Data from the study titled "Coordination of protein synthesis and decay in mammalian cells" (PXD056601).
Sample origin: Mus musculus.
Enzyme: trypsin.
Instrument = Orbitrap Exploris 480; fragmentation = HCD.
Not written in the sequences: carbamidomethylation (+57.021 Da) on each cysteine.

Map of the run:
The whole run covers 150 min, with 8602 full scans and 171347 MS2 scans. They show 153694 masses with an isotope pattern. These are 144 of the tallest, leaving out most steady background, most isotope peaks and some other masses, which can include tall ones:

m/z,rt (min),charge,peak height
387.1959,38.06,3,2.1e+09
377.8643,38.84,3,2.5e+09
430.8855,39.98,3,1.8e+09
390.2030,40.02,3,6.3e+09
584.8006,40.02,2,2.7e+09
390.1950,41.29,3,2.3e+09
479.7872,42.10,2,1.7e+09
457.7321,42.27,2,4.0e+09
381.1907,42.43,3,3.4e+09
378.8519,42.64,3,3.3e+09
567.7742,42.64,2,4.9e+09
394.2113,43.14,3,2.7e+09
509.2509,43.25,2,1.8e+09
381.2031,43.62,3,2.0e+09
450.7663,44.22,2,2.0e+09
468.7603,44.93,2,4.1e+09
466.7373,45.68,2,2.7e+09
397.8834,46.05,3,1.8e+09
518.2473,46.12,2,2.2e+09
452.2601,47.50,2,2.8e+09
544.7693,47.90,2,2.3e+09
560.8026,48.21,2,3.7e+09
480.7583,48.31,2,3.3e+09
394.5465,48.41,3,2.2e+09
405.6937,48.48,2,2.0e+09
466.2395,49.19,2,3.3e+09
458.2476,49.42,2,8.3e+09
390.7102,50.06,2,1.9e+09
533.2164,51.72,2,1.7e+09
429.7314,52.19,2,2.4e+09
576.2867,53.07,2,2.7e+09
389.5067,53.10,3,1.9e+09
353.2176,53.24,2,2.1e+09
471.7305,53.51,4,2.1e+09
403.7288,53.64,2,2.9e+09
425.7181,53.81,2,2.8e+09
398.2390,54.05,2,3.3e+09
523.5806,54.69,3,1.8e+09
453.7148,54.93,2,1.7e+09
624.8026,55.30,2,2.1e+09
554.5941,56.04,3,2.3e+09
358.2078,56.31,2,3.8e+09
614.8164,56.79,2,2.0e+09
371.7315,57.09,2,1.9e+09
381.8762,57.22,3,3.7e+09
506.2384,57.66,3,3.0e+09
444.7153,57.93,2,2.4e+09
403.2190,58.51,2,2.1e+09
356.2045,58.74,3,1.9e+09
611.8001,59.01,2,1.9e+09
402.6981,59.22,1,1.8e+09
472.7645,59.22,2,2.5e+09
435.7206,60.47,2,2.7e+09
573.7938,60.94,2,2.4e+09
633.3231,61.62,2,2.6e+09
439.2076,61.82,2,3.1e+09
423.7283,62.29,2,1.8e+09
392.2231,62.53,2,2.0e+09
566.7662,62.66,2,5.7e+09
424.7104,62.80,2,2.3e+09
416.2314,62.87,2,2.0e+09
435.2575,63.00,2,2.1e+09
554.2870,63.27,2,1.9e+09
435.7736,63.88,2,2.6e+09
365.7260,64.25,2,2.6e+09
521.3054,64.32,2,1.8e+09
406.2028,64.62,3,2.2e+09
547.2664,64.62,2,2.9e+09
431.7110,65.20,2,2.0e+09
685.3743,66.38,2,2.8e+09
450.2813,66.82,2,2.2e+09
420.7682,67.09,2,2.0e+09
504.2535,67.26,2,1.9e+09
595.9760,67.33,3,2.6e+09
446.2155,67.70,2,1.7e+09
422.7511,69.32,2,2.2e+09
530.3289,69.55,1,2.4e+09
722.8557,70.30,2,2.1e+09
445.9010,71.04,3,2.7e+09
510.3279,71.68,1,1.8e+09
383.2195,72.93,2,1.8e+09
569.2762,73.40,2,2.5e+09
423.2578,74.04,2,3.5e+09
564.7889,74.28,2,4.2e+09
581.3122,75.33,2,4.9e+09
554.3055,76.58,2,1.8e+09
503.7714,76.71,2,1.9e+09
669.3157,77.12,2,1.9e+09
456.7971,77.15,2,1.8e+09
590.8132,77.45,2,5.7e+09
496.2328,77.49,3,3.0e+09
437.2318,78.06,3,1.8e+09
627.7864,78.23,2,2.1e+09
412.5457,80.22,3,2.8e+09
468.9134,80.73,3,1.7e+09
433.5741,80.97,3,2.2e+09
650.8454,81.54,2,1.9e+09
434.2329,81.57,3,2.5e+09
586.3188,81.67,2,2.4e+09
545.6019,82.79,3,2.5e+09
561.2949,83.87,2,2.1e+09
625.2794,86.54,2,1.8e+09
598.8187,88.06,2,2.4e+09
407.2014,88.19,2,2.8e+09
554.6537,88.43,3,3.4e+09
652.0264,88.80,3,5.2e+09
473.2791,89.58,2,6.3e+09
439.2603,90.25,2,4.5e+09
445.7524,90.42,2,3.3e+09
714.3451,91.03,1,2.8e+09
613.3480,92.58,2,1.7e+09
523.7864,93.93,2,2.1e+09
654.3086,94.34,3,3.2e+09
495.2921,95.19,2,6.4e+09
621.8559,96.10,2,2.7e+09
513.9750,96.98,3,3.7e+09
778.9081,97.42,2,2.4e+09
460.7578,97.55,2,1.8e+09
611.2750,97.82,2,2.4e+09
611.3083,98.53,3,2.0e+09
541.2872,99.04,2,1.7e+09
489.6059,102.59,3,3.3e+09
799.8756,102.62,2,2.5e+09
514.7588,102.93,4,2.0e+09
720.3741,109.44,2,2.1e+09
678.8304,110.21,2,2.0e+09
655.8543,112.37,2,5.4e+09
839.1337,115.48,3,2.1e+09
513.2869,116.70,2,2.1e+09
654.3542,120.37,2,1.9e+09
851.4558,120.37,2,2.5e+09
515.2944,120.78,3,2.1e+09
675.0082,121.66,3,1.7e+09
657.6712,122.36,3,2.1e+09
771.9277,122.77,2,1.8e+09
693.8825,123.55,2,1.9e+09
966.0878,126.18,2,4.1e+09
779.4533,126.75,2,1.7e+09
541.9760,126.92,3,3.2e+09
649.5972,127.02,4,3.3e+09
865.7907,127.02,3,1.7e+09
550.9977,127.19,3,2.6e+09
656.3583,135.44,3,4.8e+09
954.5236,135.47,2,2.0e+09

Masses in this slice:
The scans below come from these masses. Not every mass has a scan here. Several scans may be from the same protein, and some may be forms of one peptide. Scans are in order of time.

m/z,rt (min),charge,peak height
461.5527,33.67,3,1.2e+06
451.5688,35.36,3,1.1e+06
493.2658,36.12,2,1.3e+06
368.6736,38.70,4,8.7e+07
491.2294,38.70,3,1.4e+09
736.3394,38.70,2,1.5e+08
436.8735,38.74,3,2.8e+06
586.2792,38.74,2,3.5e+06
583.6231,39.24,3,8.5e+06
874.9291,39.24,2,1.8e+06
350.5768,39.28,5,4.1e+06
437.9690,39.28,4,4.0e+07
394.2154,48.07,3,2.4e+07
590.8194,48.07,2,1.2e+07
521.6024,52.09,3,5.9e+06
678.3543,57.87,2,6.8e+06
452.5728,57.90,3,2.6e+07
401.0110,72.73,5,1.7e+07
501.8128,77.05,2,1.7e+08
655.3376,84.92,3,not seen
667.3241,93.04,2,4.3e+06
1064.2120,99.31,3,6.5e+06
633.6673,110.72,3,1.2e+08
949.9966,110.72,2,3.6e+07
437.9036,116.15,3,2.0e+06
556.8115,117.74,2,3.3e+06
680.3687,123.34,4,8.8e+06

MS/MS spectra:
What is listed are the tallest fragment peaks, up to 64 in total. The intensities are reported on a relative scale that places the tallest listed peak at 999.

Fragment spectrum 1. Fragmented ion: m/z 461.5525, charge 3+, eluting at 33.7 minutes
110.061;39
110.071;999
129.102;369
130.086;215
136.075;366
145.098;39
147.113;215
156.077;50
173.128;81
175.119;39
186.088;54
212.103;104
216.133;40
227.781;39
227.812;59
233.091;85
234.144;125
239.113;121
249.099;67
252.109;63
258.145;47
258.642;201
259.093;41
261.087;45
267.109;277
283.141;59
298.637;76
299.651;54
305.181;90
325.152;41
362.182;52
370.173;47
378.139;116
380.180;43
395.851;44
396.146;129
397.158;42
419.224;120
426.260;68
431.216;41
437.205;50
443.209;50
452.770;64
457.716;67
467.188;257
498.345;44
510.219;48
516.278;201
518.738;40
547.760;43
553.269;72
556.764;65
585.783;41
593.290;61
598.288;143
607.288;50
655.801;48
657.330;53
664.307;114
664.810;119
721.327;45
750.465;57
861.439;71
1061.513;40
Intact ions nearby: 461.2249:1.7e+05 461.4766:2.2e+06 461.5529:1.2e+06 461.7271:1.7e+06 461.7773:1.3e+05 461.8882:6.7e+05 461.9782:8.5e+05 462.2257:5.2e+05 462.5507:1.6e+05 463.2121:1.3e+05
Proposed peptide: YNHEQIHNAEK (prob. 90%)
Source protein: Zinc finger protein 955B (Zfp955b, L7N232)
Ions assigned:
* 110.071 = Imm-H
* 129.102 = y1-H2O
* 130.086 = y1-NH3
* 136.075 = Imm-Y
* 147.113 = y1
* 258.145 = y2-H2O
* 261.087 = b2-NH3
* 299.651 = y5++
* 397.158 = b3-H2O
* 510.219 = b8-NH3++
* 518.738 = b8++
* 553.269 = y9++
* 598.288 = y5
Likely interfering peptide: HEEAPGHRPTTNPNASK [z=4] - y2 234.144, b2 267.109, y3 305.181, y4 419.224, b4 467.188, y5 516.278

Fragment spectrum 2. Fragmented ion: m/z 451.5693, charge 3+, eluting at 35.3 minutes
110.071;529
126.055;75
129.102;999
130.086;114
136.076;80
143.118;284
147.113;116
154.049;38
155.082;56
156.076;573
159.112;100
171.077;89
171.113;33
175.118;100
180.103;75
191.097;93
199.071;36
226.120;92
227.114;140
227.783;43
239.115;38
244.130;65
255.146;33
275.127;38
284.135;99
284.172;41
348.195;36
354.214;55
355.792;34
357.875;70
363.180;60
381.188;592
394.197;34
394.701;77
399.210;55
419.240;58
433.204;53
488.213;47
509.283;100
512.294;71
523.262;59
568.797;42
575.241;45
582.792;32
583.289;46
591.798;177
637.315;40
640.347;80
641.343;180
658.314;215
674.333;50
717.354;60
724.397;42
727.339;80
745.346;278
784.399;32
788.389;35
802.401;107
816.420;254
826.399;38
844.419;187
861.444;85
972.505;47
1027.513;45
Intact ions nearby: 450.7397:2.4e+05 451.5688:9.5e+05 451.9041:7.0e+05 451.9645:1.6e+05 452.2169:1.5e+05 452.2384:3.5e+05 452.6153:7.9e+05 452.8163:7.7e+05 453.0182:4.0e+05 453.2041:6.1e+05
Proposed peptide: AVSREDSVKPGAH (prob. 99%)
Source protein: Heterogeneous nuclear ribonucleoprotein A3 (Hnrnpa3, Q8BG05)
Ions assigned:
* 110.071 = Imm-H
* 143.118 = a2
* 155.082 = PG internal
* 156.076 = y1
* 171.113 = b2
* 191.097 = y4++
* 226.120 = PGA internal
* 227.114 = y2
* 255.146 = y5++
* 284.135 = y3
* 348.195 = y7++
* 354.214 = KPGA internal
* 363.180 = y4-H2O
* 381.188 = y4
* 488.213 = SRED internal
* 509.283 = y5
* 582.792 = y11-H2O++
* 583.289 = y11-NH3++
* 591.798 = y11++
* 658.314 = b6
* 717.354 = a7
* 727.339 = b7-H2O
* 745.346 = b7
* 816.420 = a8
* 826.399 = b8-H2O
* 844.419 = b8
* 972.505 = b9

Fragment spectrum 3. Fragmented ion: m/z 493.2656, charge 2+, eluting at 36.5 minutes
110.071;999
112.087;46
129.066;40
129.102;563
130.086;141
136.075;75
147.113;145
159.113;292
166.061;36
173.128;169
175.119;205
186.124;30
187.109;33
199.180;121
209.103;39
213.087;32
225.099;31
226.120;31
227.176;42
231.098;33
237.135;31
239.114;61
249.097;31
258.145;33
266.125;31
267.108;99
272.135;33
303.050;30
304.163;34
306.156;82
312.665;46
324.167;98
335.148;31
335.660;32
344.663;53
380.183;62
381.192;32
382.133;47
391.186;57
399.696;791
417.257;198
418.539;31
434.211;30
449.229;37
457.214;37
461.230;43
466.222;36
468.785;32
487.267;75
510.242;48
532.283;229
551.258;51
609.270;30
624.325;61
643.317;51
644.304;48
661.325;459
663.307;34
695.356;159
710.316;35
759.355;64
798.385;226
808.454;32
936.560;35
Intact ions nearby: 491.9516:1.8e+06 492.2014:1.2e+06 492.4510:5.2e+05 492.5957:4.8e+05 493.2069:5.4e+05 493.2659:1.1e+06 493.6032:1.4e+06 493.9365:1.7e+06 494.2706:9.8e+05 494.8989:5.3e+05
Proposed peptide: HAGPFKGGSK (prob. 35%) or IIAHTQM(ox)R (prob. 10%) or something else (prob. 55%)
The fragments do not clearly separate these candidates.
Source protein: N-acetylglucosamine-1-phosphotransferase subunits alpha/beta (Gnptab, Q69ZN6), if the peptide is right
Ions assigned, assuming the first:
* 110.071 = Imm-H
* 129.102 = y1-H2O
* 130.086 = y1-NH3
* 147.113 = y1
* 209.103 = b2
* 226.120 = AGP internal
* 266.125 = b3
* 487.267 = PFKGG internal
* 510.242 = b5
* 695.356 = b7

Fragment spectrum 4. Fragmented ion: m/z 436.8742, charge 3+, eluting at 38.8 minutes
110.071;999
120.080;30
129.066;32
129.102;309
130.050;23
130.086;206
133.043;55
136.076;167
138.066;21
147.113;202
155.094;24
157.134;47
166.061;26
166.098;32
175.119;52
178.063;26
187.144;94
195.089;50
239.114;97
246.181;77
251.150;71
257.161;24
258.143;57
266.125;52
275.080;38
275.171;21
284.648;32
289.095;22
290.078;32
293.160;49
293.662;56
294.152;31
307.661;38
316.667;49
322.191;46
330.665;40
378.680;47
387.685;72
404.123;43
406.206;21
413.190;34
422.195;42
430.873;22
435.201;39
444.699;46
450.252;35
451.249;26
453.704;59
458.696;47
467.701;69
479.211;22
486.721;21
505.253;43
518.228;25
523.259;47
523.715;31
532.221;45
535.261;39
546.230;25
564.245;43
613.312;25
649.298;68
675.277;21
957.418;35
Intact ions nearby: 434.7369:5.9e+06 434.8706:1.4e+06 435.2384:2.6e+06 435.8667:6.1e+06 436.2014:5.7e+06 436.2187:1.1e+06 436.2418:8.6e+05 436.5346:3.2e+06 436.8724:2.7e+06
Proposed peptide: HTINGHNCEVK (prob. 99%)
Source protein: Heterogeneous nuclear ribonucleoprotein A3 (Hnrnpa3, Q8BG05)
Ions assigned:
* 110.071 = Imm-H
* 129.102 = y1-H2O
* 130.086 = y1-NH3
* 133.043 = Imm-C(cam)
* 147.113 = y1
* 195.089 = GH internal
* 239.114 = b2
* 246.181 = y2
* 275.080 = NC internal
* 290.078 = CE internal
* 330.665 = b6++
* 378.680 = b7-H2O++
* 387.685 = b7++
* 404.123 = NCE internal
* 413.190 = y7-H2O++
* 422.195 = y7++
* 430.873 = parent-H2O+++
* 458.696 = b8-H2O++
* 467.701 = b8++
* 479.211 = y8++
* 505.253 = b5-H2O
* 518.228 = y4-NH3
* 523.259 = b5
* 523.715 = b9-NH3++
* 532.221 = b9++
* 535.261 = y4
* 649.298 = y5
* 957.418 = y8

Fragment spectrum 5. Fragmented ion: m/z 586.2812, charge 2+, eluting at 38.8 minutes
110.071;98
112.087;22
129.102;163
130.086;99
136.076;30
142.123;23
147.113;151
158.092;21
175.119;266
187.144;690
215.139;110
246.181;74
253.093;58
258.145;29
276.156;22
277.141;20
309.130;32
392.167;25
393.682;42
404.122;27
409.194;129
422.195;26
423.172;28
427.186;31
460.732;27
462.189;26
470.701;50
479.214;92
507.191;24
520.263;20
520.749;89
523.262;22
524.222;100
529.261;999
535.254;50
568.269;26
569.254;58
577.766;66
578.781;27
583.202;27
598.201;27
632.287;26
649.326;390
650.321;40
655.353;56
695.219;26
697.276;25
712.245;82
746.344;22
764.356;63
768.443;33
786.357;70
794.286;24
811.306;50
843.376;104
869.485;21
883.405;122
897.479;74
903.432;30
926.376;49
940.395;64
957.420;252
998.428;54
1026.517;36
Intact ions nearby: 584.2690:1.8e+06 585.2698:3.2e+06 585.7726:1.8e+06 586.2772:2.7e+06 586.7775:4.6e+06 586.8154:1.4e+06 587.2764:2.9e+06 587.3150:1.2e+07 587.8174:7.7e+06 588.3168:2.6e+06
Compared with scan 4, this peptide measures about 137.05 Da lighter. The two peak together, so the shorter may have broken off the longer in the ion source. Recurring here: scan 4's y1, y2, y4, y7++, y8 and y8++.
Proposed peptide: TINGHNCEVK (prob. 99%)
Source protein: Heterogeneous nuclear ribonucleoprotein A3 (Hnrnpa3, Q8BG05)
Ions assigned:
* 110.071 = Imm-H
* 129.102 = y1-H2O
* 130.086 = y1-NH3
* 147.113 = y1
* 187.144 = a2
* 215.139 = b2
* 246.181 = y2
* 309.130 = NGH internal
* 393.682 = y6++
* 404.122 = NCE internal
* 422.195 = y7++
* 423.172 = NGHN internal
* 470.701 = y8-NH3++
* 479.214 = y8++
* 523.262 = b5
* 535.254 = y4
* 577.766 = parent-NH3++
* 786.357 = y6
* 843.376 = y7
* 926.376 = b8
* 940.395 = y8-NH3
* 957.420 = y8

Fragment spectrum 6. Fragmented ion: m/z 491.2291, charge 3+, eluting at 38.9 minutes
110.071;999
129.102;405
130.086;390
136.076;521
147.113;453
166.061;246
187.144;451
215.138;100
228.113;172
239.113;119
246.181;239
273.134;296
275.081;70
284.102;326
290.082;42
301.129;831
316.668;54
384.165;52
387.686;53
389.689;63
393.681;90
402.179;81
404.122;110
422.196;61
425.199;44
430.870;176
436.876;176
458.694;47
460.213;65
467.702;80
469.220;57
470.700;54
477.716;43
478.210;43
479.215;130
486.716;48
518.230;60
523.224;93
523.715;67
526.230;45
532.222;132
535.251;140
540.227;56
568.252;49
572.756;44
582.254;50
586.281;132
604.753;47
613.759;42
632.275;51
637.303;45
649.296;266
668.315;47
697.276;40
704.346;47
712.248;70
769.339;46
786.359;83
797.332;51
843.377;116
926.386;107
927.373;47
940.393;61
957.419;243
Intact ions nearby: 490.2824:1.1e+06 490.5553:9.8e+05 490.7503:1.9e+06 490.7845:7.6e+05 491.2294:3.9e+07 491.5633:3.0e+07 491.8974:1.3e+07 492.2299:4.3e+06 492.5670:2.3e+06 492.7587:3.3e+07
Compared with scan 4, the neutral mass is about 163.06 Da heavier. Shared peaks include scan 4's y1, y2, y4, y5, y7++, y8 and y8++. Moved by the same mass, divided by the ion's charge: that scan's b2 to 402.179 (b3 here), b7++ to 469.220 (b8++ here), b9++ to 613.759 (b10++ here).
Proposed peptide: YHTINGHNCEVK (prob. 99%)
Source protein: Heterogeneous nuclear ribonucleoprotein A3 (Hnrnpa3, Q8BG05)
Ions assigned:
* 110.071 = Imm-H
* 129.102 = y1-H2O
* 130.086 = y1-NH3
* 136.076 = Imm-Y
* 147.113 = y1
* 187.144 = TI-CO internal
* 215.138 = TI internal
* 239.113 = HT internal
* 246.181 = y2
* 273.134 = a2
* 275.081 = NC internal
* 290.082 = CE internal
* 301.129 = b2
* 384.165 = b3-H2O
* 393.681 = y6++
* 402.179 = b3
* 404.122 = NCE internal
* 422.196 = y7++
* 436.876 = y11+++
* 460.213 = b8-H2O++
* 469.220 = b8++
* 470.700 = y8-NH3++
* 479.215 = y8++
* 518.230 = y4-NH3
* 535.251 = y4
* 540.227 = b9-H2O++
* 586.281 = y10++
* 604.753 = b10-H2O++
* 613.759 = b10++
* 632.275 = y5-NH3
* 649.296 = y5
* 668.315 = b6-H2O
* 769.339 = y6-NH3
* 786.359 = y6
* 843.377 = y7
* 940.393 = y8-NH3
* 957.419 = y8

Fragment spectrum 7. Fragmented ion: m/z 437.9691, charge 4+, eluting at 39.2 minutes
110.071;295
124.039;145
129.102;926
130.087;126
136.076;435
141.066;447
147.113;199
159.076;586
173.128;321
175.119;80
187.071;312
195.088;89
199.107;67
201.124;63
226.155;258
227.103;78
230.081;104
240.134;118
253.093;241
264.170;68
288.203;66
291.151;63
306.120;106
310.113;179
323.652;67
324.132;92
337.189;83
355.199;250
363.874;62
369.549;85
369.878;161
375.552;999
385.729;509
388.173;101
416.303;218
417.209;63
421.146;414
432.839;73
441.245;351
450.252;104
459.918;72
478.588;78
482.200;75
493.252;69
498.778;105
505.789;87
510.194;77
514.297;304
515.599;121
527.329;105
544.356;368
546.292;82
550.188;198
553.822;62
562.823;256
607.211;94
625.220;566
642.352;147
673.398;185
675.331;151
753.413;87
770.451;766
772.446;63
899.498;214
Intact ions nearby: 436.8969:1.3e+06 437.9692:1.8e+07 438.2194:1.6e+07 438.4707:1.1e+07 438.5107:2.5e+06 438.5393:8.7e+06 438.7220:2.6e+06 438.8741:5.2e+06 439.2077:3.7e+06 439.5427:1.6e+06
Proposed peptide: GEEGHDPKEPEQLRK (prob. 99%)
Source protein: Heterogeneous nuclear ribonucleoprotein A3 (Hnrnpa3, Q8BG05)
Ions assigned:
* 110.071 = Imm-H
* 129.102 = y1-H2O
* 130.087 = y1-NH3
* 147.113 = y1
* 159.076 = a2
* 187.071 = b2
* 195.088 = GH internal
* 199.107 = EP-CO internal
* 226.155 = PK internal
* 227.103 = EP internal
* 253.093 = HD internal
* 264.170 = y4-NH3++
* 306.120 = EGH-H2O internal
* 310.113 = GHD internal
* 324.132 = EGH internal
* 337.189 = PKE-H2O internal
* 355.199 = PKE internal
* 375.552 = y9+++
* 385.729 = y6++
* 441.245 = y7-H2O++
* 450.252 = y7++
* 478.588 = y12+++
* 482.200 = a5
* 505.789 = y8-NH3++
* 510.194 = b5
* 514.297 = y8++
* 527.329 = y4-NH3
* 544.356 = y4
* 553.822 = y9-H2O++
* 562.823 = y9++
* 607.211 = b6-H2O
* 625.220 = b6
* 673.398 = y5
* 770.451 = y6
* 899.498 = y7

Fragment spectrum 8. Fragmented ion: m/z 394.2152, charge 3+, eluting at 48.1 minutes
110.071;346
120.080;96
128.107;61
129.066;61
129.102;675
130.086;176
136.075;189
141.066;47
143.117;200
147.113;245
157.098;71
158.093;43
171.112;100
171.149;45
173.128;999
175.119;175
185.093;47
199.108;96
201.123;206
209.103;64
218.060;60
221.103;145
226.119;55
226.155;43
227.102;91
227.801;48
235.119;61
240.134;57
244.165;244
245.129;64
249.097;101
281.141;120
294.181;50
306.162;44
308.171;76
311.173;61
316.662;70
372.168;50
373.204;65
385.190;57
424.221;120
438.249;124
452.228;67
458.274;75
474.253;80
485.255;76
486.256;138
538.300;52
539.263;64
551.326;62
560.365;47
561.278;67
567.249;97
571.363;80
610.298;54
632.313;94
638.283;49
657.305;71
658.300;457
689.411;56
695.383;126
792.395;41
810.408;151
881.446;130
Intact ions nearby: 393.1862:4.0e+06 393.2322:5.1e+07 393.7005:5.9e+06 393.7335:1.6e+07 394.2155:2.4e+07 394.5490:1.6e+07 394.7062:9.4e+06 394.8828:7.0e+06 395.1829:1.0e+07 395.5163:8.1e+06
Proposed peptide: TVVADGSLGHPK (prob. 99%)
Source protein: Isoform 7 of PALM2-AKAP2 fusion protein (Pakap, O54931-7)
Ions assigned:
* 110.071 = Imm-H
* 129.102 = y1-H2O
* 130.086 = y1-NH3
* 147.113 = y1
* 173.128 = a2
* 201.123 = b2
* 226.155 = y2-H2O
* 244.165 = y2
* 308.171 = LGH internal
* 311.173 = y6-NH3++
* 438.249 = y4
* 486.256 = b5
* 551.326 = y5
* 695.383 = y7
* 792.395 = y8-H2O
* 810.408 = y8
* 881.446 = y9

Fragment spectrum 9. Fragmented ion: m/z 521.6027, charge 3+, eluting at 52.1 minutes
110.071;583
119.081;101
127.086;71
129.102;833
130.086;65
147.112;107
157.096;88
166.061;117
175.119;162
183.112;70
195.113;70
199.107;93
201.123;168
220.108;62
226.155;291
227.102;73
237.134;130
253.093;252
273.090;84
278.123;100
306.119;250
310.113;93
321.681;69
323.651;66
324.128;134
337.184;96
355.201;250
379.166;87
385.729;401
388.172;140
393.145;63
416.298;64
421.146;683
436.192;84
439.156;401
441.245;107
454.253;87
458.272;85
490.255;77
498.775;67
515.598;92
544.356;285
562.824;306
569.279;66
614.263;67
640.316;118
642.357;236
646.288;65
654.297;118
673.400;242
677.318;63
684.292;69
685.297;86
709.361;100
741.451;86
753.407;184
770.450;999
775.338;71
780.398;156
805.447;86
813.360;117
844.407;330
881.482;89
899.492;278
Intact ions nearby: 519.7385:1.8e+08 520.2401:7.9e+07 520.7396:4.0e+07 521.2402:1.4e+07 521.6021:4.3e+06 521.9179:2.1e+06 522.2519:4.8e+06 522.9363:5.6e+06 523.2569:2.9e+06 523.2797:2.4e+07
Against scan 7, this peptide measures about 186.06 Da lighter. Shared peaks include scan 7's y1, y4, y5, y6, y6++, y7 and y9++. Shifted by that mass: scan 7's b5 to 324.128 (b3 here), b6 to 439.156 (b4 here).
Proposed peptide: EGHDPKEPEQLRK (prob. 99%)
Source protein: Heterogeneous nuclear ribonucleoprotein A3 (Hnrnpa3, Q8BG05)
Ions assigned:
* 110.071 = Imm-H
* 129.102 = y1-H2O
* 130.086 = y1-NH3
* 147.112 = y1
* 199.107 = EP-CO internal
* 226.155 = PK internal
* 227.102 = EP internal
* 253.093 = HD internal
* 306.119 = b3-H2O
* 310.113 = GHD internal
* 323.651 = b6-H2O++
* 324.128 = b3
* 385.729 = y6++
* 388.172 = b7-H2O++
* 416.298 = y3
* 421.146 = b4-H2O
* 439.156 = b4
* 441.245 = y7-H2O++
* 515.598 = parent-H2O+++
* 544.356 = y4
* 562.824 = y9++
* 646.288 = b6-H2O
* 673.400 = y5
* 770.450 = y6
* 775.338 = b7-H2O
* 881.482 = y7-H2O
* 899.492 = y7

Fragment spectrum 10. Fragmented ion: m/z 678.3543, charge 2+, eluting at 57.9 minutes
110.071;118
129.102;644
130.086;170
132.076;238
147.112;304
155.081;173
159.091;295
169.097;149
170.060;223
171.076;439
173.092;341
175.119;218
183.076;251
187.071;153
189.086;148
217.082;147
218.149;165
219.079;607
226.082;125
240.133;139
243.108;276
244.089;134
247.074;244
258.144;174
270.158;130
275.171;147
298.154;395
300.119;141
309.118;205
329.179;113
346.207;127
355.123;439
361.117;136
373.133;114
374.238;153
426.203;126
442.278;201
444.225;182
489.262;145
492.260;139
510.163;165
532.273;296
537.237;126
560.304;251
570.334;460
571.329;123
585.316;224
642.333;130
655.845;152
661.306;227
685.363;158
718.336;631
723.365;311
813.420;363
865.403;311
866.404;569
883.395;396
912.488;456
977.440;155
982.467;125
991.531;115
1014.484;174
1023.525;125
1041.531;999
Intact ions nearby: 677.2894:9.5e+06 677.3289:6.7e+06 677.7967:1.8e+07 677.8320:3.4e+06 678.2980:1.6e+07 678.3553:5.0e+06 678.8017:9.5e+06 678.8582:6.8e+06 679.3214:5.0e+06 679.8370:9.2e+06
Proposed peptide: WKEVQDQPGLR (prob. 99%)
Source protein: GDH/6PGL endoplasmic bifunctional protein (H6pd, Q8CFX1)
Ions assigned:
* 159.091 = Imm-W
* 175.119 = y1
* 298.154 = b2-NH3
* 442.278 = y4
* 444.225 = b3
* 570.334 = y5
* 585.316 = y10++
* 685.363 = y6
* 813.420 = y7
* 912.488 = y8
* 1023.525 = y9-H2O
* 1041.531 = y9
Likely interfering peptide: DMNQFGEGEQAK [z=2] - y1 147.112, y2 218.149, b2 247.074, y3 346.207, b3 361.117, y5 532.273, y7 718.336, y8 865.403

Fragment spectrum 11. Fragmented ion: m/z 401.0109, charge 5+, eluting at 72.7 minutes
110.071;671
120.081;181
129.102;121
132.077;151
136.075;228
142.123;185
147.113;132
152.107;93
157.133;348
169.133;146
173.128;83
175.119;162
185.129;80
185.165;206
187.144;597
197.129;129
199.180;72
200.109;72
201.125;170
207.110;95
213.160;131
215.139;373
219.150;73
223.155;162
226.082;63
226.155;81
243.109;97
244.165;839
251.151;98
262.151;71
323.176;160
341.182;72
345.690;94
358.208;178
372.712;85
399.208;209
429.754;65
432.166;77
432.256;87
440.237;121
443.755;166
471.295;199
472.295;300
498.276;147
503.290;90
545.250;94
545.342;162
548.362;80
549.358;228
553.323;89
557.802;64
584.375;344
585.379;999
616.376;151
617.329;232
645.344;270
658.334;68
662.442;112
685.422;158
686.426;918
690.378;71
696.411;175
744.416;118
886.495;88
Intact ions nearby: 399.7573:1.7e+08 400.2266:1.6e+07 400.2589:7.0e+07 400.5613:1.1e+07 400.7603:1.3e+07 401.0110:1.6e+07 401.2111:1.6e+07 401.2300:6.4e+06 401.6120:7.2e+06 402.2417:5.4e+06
Proposed peptide: VPYYNIHPMPVHLHQR (prob. 90%)
Source protein: GDH/6PGL endoplasmic bifunctional protein (H6pd, Q8CFX1)
Ions assigned:
* 110.071 = Imm-H
* 136.075 = Imm-Y
* 169.133 = a2
* 175.119 = y1
* 197.129 = b2
* 345.690 = y5++
* 440.237 = y3
* 443.755 = y7++
* 553.323 = y4
* 557.802 = y9++
* 690.378 = y5
* 886.495 = y7
Likely interfering peptide: NQVLVFVHSR [z=3] - b2 243.109, y2 262.151, y3 399.208, y4 498.276, y5 645.344, y6 744.416

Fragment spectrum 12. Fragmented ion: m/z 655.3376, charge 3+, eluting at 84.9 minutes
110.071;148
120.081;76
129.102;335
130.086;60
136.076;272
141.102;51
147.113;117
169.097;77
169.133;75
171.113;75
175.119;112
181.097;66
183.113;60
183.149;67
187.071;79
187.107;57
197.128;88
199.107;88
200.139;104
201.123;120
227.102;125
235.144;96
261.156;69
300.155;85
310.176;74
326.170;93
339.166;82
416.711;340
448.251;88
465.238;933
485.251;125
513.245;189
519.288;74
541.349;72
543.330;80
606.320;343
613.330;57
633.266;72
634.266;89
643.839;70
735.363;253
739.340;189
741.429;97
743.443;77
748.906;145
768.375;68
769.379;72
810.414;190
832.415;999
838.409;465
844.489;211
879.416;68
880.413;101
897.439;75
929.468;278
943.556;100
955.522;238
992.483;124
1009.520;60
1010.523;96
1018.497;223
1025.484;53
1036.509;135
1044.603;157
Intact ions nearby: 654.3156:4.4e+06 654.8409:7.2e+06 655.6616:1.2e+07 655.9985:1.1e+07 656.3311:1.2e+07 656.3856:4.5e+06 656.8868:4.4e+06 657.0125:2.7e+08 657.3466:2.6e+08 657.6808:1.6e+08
Proposed peptide: none found
Several fragments fit a peptide of similar m/z: LFDHPEVPTPPESASVSR [z=3] - y1 175.119, y4 448.251, b4 513.245, y5 519.288, y6 606.320, y7 735.363, b6 739.340, y8 832.415, b7 838.409, y9 929.468, b9 1036.509

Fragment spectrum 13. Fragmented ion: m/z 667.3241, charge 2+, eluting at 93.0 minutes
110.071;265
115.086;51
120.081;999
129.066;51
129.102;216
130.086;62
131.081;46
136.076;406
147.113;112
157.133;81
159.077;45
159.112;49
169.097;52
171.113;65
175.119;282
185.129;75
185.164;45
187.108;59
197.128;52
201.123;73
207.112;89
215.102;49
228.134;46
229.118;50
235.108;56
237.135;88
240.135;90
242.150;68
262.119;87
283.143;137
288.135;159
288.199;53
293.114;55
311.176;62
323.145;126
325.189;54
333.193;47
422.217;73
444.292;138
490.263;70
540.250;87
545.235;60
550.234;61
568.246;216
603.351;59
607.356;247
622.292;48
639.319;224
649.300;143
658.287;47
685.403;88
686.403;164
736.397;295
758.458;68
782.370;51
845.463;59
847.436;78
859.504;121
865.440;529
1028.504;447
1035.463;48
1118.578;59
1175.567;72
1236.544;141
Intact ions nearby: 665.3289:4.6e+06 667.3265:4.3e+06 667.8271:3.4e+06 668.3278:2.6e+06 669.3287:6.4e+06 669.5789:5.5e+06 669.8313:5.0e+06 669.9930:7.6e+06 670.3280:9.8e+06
Proposed peptide: ASFYEEYGVIR (prob. 99%)
Source protein: GDH/6PGL endoplasmic bifunctional protein (H6pd, Q8CFX1)
Ions assigned:
* 120.081 = Imm-F
* 131.081 = a2
* 136.076 = Imm-Y
* 159.077 = b2
* 175.119 = y1
* 207.112 = SF-CO internal
* 235.108 = SF internal
* 288.135 = b3-H2O
* 288.199 = y2
* 293.114 = YE internal
* 444.292 = y4
* 607.356 = y5
* 736.397 = y6
* 847.436 = y7-H2O
* 865.440 = y7
* 1028.504 = y8
* 1175.567 = y9

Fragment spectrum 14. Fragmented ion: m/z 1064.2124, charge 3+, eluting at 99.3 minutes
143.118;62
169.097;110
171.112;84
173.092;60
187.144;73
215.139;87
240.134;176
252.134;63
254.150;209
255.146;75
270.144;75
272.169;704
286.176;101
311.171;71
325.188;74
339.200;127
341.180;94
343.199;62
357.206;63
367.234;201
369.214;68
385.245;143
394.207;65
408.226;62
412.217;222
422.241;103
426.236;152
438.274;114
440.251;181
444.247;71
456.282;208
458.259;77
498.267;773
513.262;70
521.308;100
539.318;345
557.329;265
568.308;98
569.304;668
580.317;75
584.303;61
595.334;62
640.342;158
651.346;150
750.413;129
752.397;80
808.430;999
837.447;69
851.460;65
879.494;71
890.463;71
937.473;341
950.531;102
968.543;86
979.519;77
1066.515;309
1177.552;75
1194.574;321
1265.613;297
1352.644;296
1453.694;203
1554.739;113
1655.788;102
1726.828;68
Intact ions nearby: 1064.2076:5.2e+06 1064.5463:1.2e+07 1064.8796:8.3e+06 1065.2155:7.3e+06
Proposed peptide: AVTIATPATAAPAAVSAATTTSAQEEPAAAPEPR (prob. 99%)
Source protein: Serine/arginine repetitive matrix protein 1 (Srrm1, Q52KI8)
Ions assigned:
* 143.118 = a2
* 169.097 = PA internal
* 171.112 = b2
* 173.092 = AT internal
* 187.144 = TI-CO internal
* 215.139 = TI internal
* 240.134 = AAP internal
* 252.134 = ATP-H2O internal
* 254.150 = b3-H2O
* 255.146 = y2-NH3
* 270.144 = ATP internal
* 272.169 = y2
* 286.176 = TIA internal
* 311.171 = AAPA internal
* 339.200 = PAAV internal
* 341.180 = ATPA internal
* 367.234 = b4-H2O
* 385.245 = b4
* 408.226 = PAAAP internal
* 412.217 = PATAA internal
* 426.236 = PAAVS internal
* 438.274 = b5-H2O
* 456.282 = b5
* 498.267 = y4
* 539.318 = b6-H2O
* 557.329 = b6
* 569.304 = y5
* 640.342 = y6
* 808.430 = y8
* 879.494 = b10-H2O
* 937.473 = y9
* 950.531 = b11-H2O
* 968.543 = b11
* 1066.515 = y10
* 1177.552 = y11-NH3
* 1194.574 = y11
* 1265.613 = y12
* 1352.644 = y13
* 1453.694 = y14
* 1554.739 = y15
* 1655.788 = y16
* 1726.828 = y17

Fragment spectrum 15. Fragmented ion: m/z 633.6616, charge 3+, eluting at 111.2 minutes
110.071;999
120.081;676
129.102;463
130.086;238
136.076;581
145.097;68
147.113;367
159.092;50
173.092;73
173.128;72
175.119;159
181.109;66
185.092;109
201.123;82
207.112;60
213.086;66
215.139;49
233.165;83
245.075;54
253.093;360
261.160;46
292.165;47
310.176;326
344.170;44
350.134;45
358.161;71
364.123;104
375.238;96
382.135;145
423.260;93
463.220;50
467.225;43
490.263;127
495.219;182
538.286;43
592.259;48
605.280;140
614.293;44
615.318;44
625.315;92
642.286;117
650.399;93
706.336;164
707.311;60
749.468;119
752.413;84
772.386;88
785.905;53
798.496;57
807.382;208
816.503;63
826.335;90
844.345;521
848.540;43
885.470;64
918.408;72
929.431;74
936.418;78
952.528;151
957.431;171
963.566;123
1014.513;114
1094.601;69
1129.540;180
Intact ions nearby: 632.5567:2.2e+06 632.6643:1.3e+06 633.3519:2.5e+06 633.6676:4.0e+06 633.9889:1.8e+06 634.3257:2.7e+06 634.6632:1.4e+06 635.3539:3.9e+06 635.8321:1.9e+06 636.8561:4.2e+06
Proposed peptide: KLFIGGLSFETTDDSLR (prob. 90%)
Source protein: Heterogeneous nuclear ribonucleoprotein A3 (Hnrnpa3, Q8BG05)
Ions assigned:
* 120.081 = Imm-F
* 175.119 = y1
* 375.238 = y3
* 490.263 = y4
* 538.286 = b10-NH3++
* 605.280 = y5
* 706.336 = y6
* 798.496 = b8-H2O
* 807.382 = y7
* 816.503 = b8
* 918.408 = y8-H2O
* 936.418 = y8
* 963.566 = b9

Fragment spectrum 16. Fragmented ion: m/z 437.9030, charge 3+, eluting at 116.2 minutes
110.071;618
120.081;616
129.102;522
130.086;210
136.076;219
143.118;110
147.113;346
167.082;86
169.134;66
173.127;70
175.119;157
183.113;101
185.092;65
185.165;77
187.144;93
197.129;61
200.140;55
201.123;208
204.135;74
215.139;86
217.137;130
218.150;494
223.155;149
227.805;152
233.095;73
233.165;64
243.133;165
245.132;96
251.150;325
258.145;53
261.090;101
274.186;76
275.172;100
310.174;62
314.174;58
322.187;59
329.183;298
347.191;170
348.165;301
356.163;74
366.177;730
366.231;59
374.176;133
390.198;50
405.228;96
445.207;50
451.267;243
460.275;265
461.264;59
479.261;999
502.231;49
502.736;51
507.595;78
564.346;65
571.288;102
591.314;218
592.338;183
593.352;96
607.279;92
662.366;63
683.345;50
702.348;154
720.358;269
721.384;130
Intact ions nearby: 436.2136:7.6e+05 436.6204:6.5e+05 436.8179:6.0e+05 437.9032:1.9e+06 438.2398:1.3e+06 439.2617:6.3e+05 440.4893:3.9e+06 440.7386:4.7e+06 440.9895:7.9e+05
Proposed peptide: HLDLIEMLEAK (prob. 99%)
Source protein: Structural maintenance of chromosomes protein 5 (Smc5, Q8CG46)
Ions assigned:
* 110.071 = Imm-H
* 129.102 = y1-H2O
* 130.086 = y1-NH3
* 147.113 = y1
* 200.140 = y2-H2O
* 201.123 = y2-NH3
* 215.139 = IE-CO internal
* 217.137 = ML-CO internal
* 218.150 = y2
* 223.155 = a2
* 233.095 = EM-CO internal
* 243.133 = IE internal
* 245.132 = ML internal
* 251.150 = b2
* 261.090 = EM internal
* 329.183 = y3-H2O
* 347.191 = y3
* 348.165 = b3-H2O
* 356.163 = IEM-H2O internal
* 366.177 = b3
* 374.176 = IEM internal
* 445.207 = MLEA internal
* 451.267 = a4
* 460.275 = y4
* 479.261 = b4
* 564.346 = a5
* 591.314 = y5
* 592.338 = b5
* 702.348 = y6-H2O
* 720.358 = y6
* 721.384 = b6

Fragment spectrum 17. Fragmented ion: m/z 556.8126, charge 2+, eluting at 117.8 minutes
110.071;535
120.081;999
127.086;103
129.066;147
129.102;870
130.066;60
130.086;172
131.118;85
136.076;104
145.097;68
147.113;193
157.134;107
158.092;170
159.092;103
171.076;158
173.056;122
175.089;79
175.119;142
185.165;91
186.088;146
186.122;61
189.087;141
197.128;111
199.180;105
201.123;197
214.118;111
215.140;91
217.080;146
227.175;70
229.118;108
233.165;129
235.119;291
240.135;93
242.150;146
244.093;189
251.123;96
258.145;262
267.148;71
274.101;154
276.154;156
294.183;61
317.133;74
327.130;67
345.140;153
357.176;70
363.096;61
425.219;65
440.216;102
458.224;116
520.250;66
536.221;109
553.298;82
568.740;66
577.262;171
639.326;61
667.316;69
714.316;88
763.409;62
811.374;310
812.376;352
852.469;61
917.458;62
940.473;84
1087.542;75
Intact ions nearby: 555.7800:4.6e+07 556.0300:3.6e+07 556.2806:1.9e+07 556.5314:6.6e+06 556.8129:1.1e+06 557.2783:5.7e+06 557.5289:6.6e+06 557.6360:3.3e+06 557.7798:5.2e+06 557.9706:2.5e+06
Proposed peptide: IFNSILMFK (prob. 70%) or something else (prob. 30%)
Source protein: Lethal(3)malignant brain tumor-like protein 3 (L3mbtl3, Q8BLB7), if the peptide is right
Ions assigned:
* 120.081 = Imm-F
* 129.102 = y1-H2O
* 130.086 = y1-NH3
* 147.113 = y1
* 233.165 = a2
* 294.183 = y2
* 425.219 = y3
* 852.469 = y7
Likely interfering peptide: TDGALLVNAMFFKPHWDEK [z=4] - b2 217.080, b3 274.101, y2 276.154, b4 345.140, b5 458.224, y4 577.262, y5 714.316, y6 811.374

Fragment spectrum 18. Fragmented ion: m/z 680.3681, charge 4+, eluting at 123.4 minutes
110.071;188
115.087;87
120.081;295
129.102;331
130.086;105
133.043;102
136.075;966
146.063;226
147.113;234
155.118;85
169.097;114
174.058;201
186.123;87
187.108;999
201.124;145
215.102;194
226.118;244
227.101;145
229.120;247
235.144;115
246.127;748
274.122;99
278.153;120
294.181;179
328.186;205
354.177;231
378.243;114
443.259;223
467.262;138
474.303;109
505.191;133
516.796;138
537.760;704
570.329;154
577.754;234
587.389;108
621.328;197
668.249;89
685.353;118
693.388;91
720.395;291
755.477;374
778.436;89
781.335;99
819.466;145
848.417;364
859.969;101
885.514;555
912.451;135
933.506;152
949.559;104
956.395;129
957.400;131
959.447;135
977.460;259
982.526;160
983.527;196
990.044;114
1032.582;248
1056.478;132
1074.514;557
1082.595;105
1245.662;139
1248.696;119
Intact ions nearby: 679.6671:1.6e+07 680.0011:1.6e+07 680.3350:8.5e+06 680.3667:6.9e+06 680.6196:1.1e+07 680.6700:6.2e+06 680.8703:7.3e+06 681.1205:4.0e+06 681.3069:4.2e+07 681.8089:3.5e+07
Proposed peptide: CLPQQIIFYIGHGELGHPAILVSR (prob. 90%)
Source protein: GDH/6PGL endoplasmic bifunctional protein (H6pd, Q8CFX1)
Ions assigned:
* 110.071 = Imm-H
* 120.081 = Imm-F
* 133.043 = a1
* 136.075 = Imm-Y
* 246.127 = a2
* 274.122 = b2
* 354.177 = PQQ internal
* 378.243 = y7++
* 467.262 = LPQQ internal
* 474.303 = y4
* 587.389 = y5
* 693.388 = y13++
* 755.477 = y7
* 778.436 = y15++
* 859.969 = y16++
* 933.506 = y17++
* 949.559 = y9
* 982.526 = b8-H2O
* 983.527 = b8-H2O isotope
* 990.044 = y18++
* 1248.696 = y12

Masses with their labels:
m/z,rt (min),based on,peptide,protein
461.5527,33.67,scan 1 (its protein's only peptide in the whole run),YNHEQIHNAEK,Zfp955b (rests on one peptide)
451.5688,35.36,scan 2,AVSREDSVKPGAH,Hnrnpa3
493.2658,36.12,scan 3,HAGPFKGGSK (only a guess),"Gnptab, if the peptide is right"
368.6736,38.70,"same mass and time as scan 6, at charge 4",YHTINGHNCEVK,Hnrnpa3
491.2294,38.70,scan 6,YHTINGHNCEVK,Hnrnpa3
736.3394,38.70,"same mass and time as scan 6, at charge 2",YHTINGHNCEVK,Hnrnpa3
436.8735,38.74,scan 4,HTINGHNCEVK,Hnrnpa3
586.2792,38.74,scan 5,TINGHNCEVK,Hnrnpa3
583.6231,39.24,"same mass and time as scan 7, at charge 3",GEEGHDPKEPEQLRK,Hnrnpa3
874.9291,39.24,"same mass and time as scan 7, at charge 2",GEEGHDPKEPEQLRK,Hnrnpa3
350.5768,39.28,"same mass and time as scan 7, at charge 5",GEEGHDPKEPEQLRK,Hnrnpa3
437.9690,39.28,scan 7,GEEGHDPKEPEQLRK,Hnrnpa3
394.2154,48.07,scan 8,TVVADGSLGHPK,Pakap
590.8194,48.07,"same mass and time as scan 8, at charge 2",TVVADGSLGHPK,Pakap
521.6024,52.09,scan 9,EGHDPKEPEQLRK,Hnrnpa3
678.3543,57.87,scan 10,WKEVQDQPGLR,H6pd
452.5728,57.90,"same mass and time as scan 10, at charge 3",WKEVQDQPGLR,H6pd
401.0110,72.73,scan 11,VPYYNIHPMPVHLHQR,H6pd
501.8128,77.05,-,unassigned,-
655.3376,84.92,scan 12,unassigned,-
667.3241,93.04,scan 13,ASFYEEYGVIR,H6pd
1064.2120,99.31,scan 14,AVTIATPATAAPAAVSAATTTSAQEEPAAAPEPR,Srrm1
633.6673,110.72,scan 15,KLFIGGLSFETTDDSLR,Hnrnpa3
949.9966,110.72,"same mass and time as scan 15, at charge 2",KLFIGGLSFETTDDSLR,Hnrnpa3
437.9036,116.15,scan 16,HLDLIEMLEAK,Smc5
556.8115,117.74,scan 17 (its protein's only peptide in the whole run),IFNSILMFK (uncertain),"L3mbtl3, if the peptide is right (rests on one peptide)"
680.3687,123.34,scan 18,CLPQQIIFYIGHGELGHPAILVSR,H6pd

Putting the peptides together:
- Scans 2, 4, 5, 6, 7, 9 and 15: 7 peptides of Heterogeneous nuclear ribonucleoprotein A3 (Hnrnpa3, Q8BG05). These scans cover residues 22-52, 110-122 and 188-199 of its 379 residues.
- Scans 10, 11, 13 and 18: 4 peptides of GDH/6PGL endoplasmic bifunctional protein (H6pd, Q8CFX1). These scans cover residues 248-258, 390-413, 425-435 and 644-659 of its 789 residues.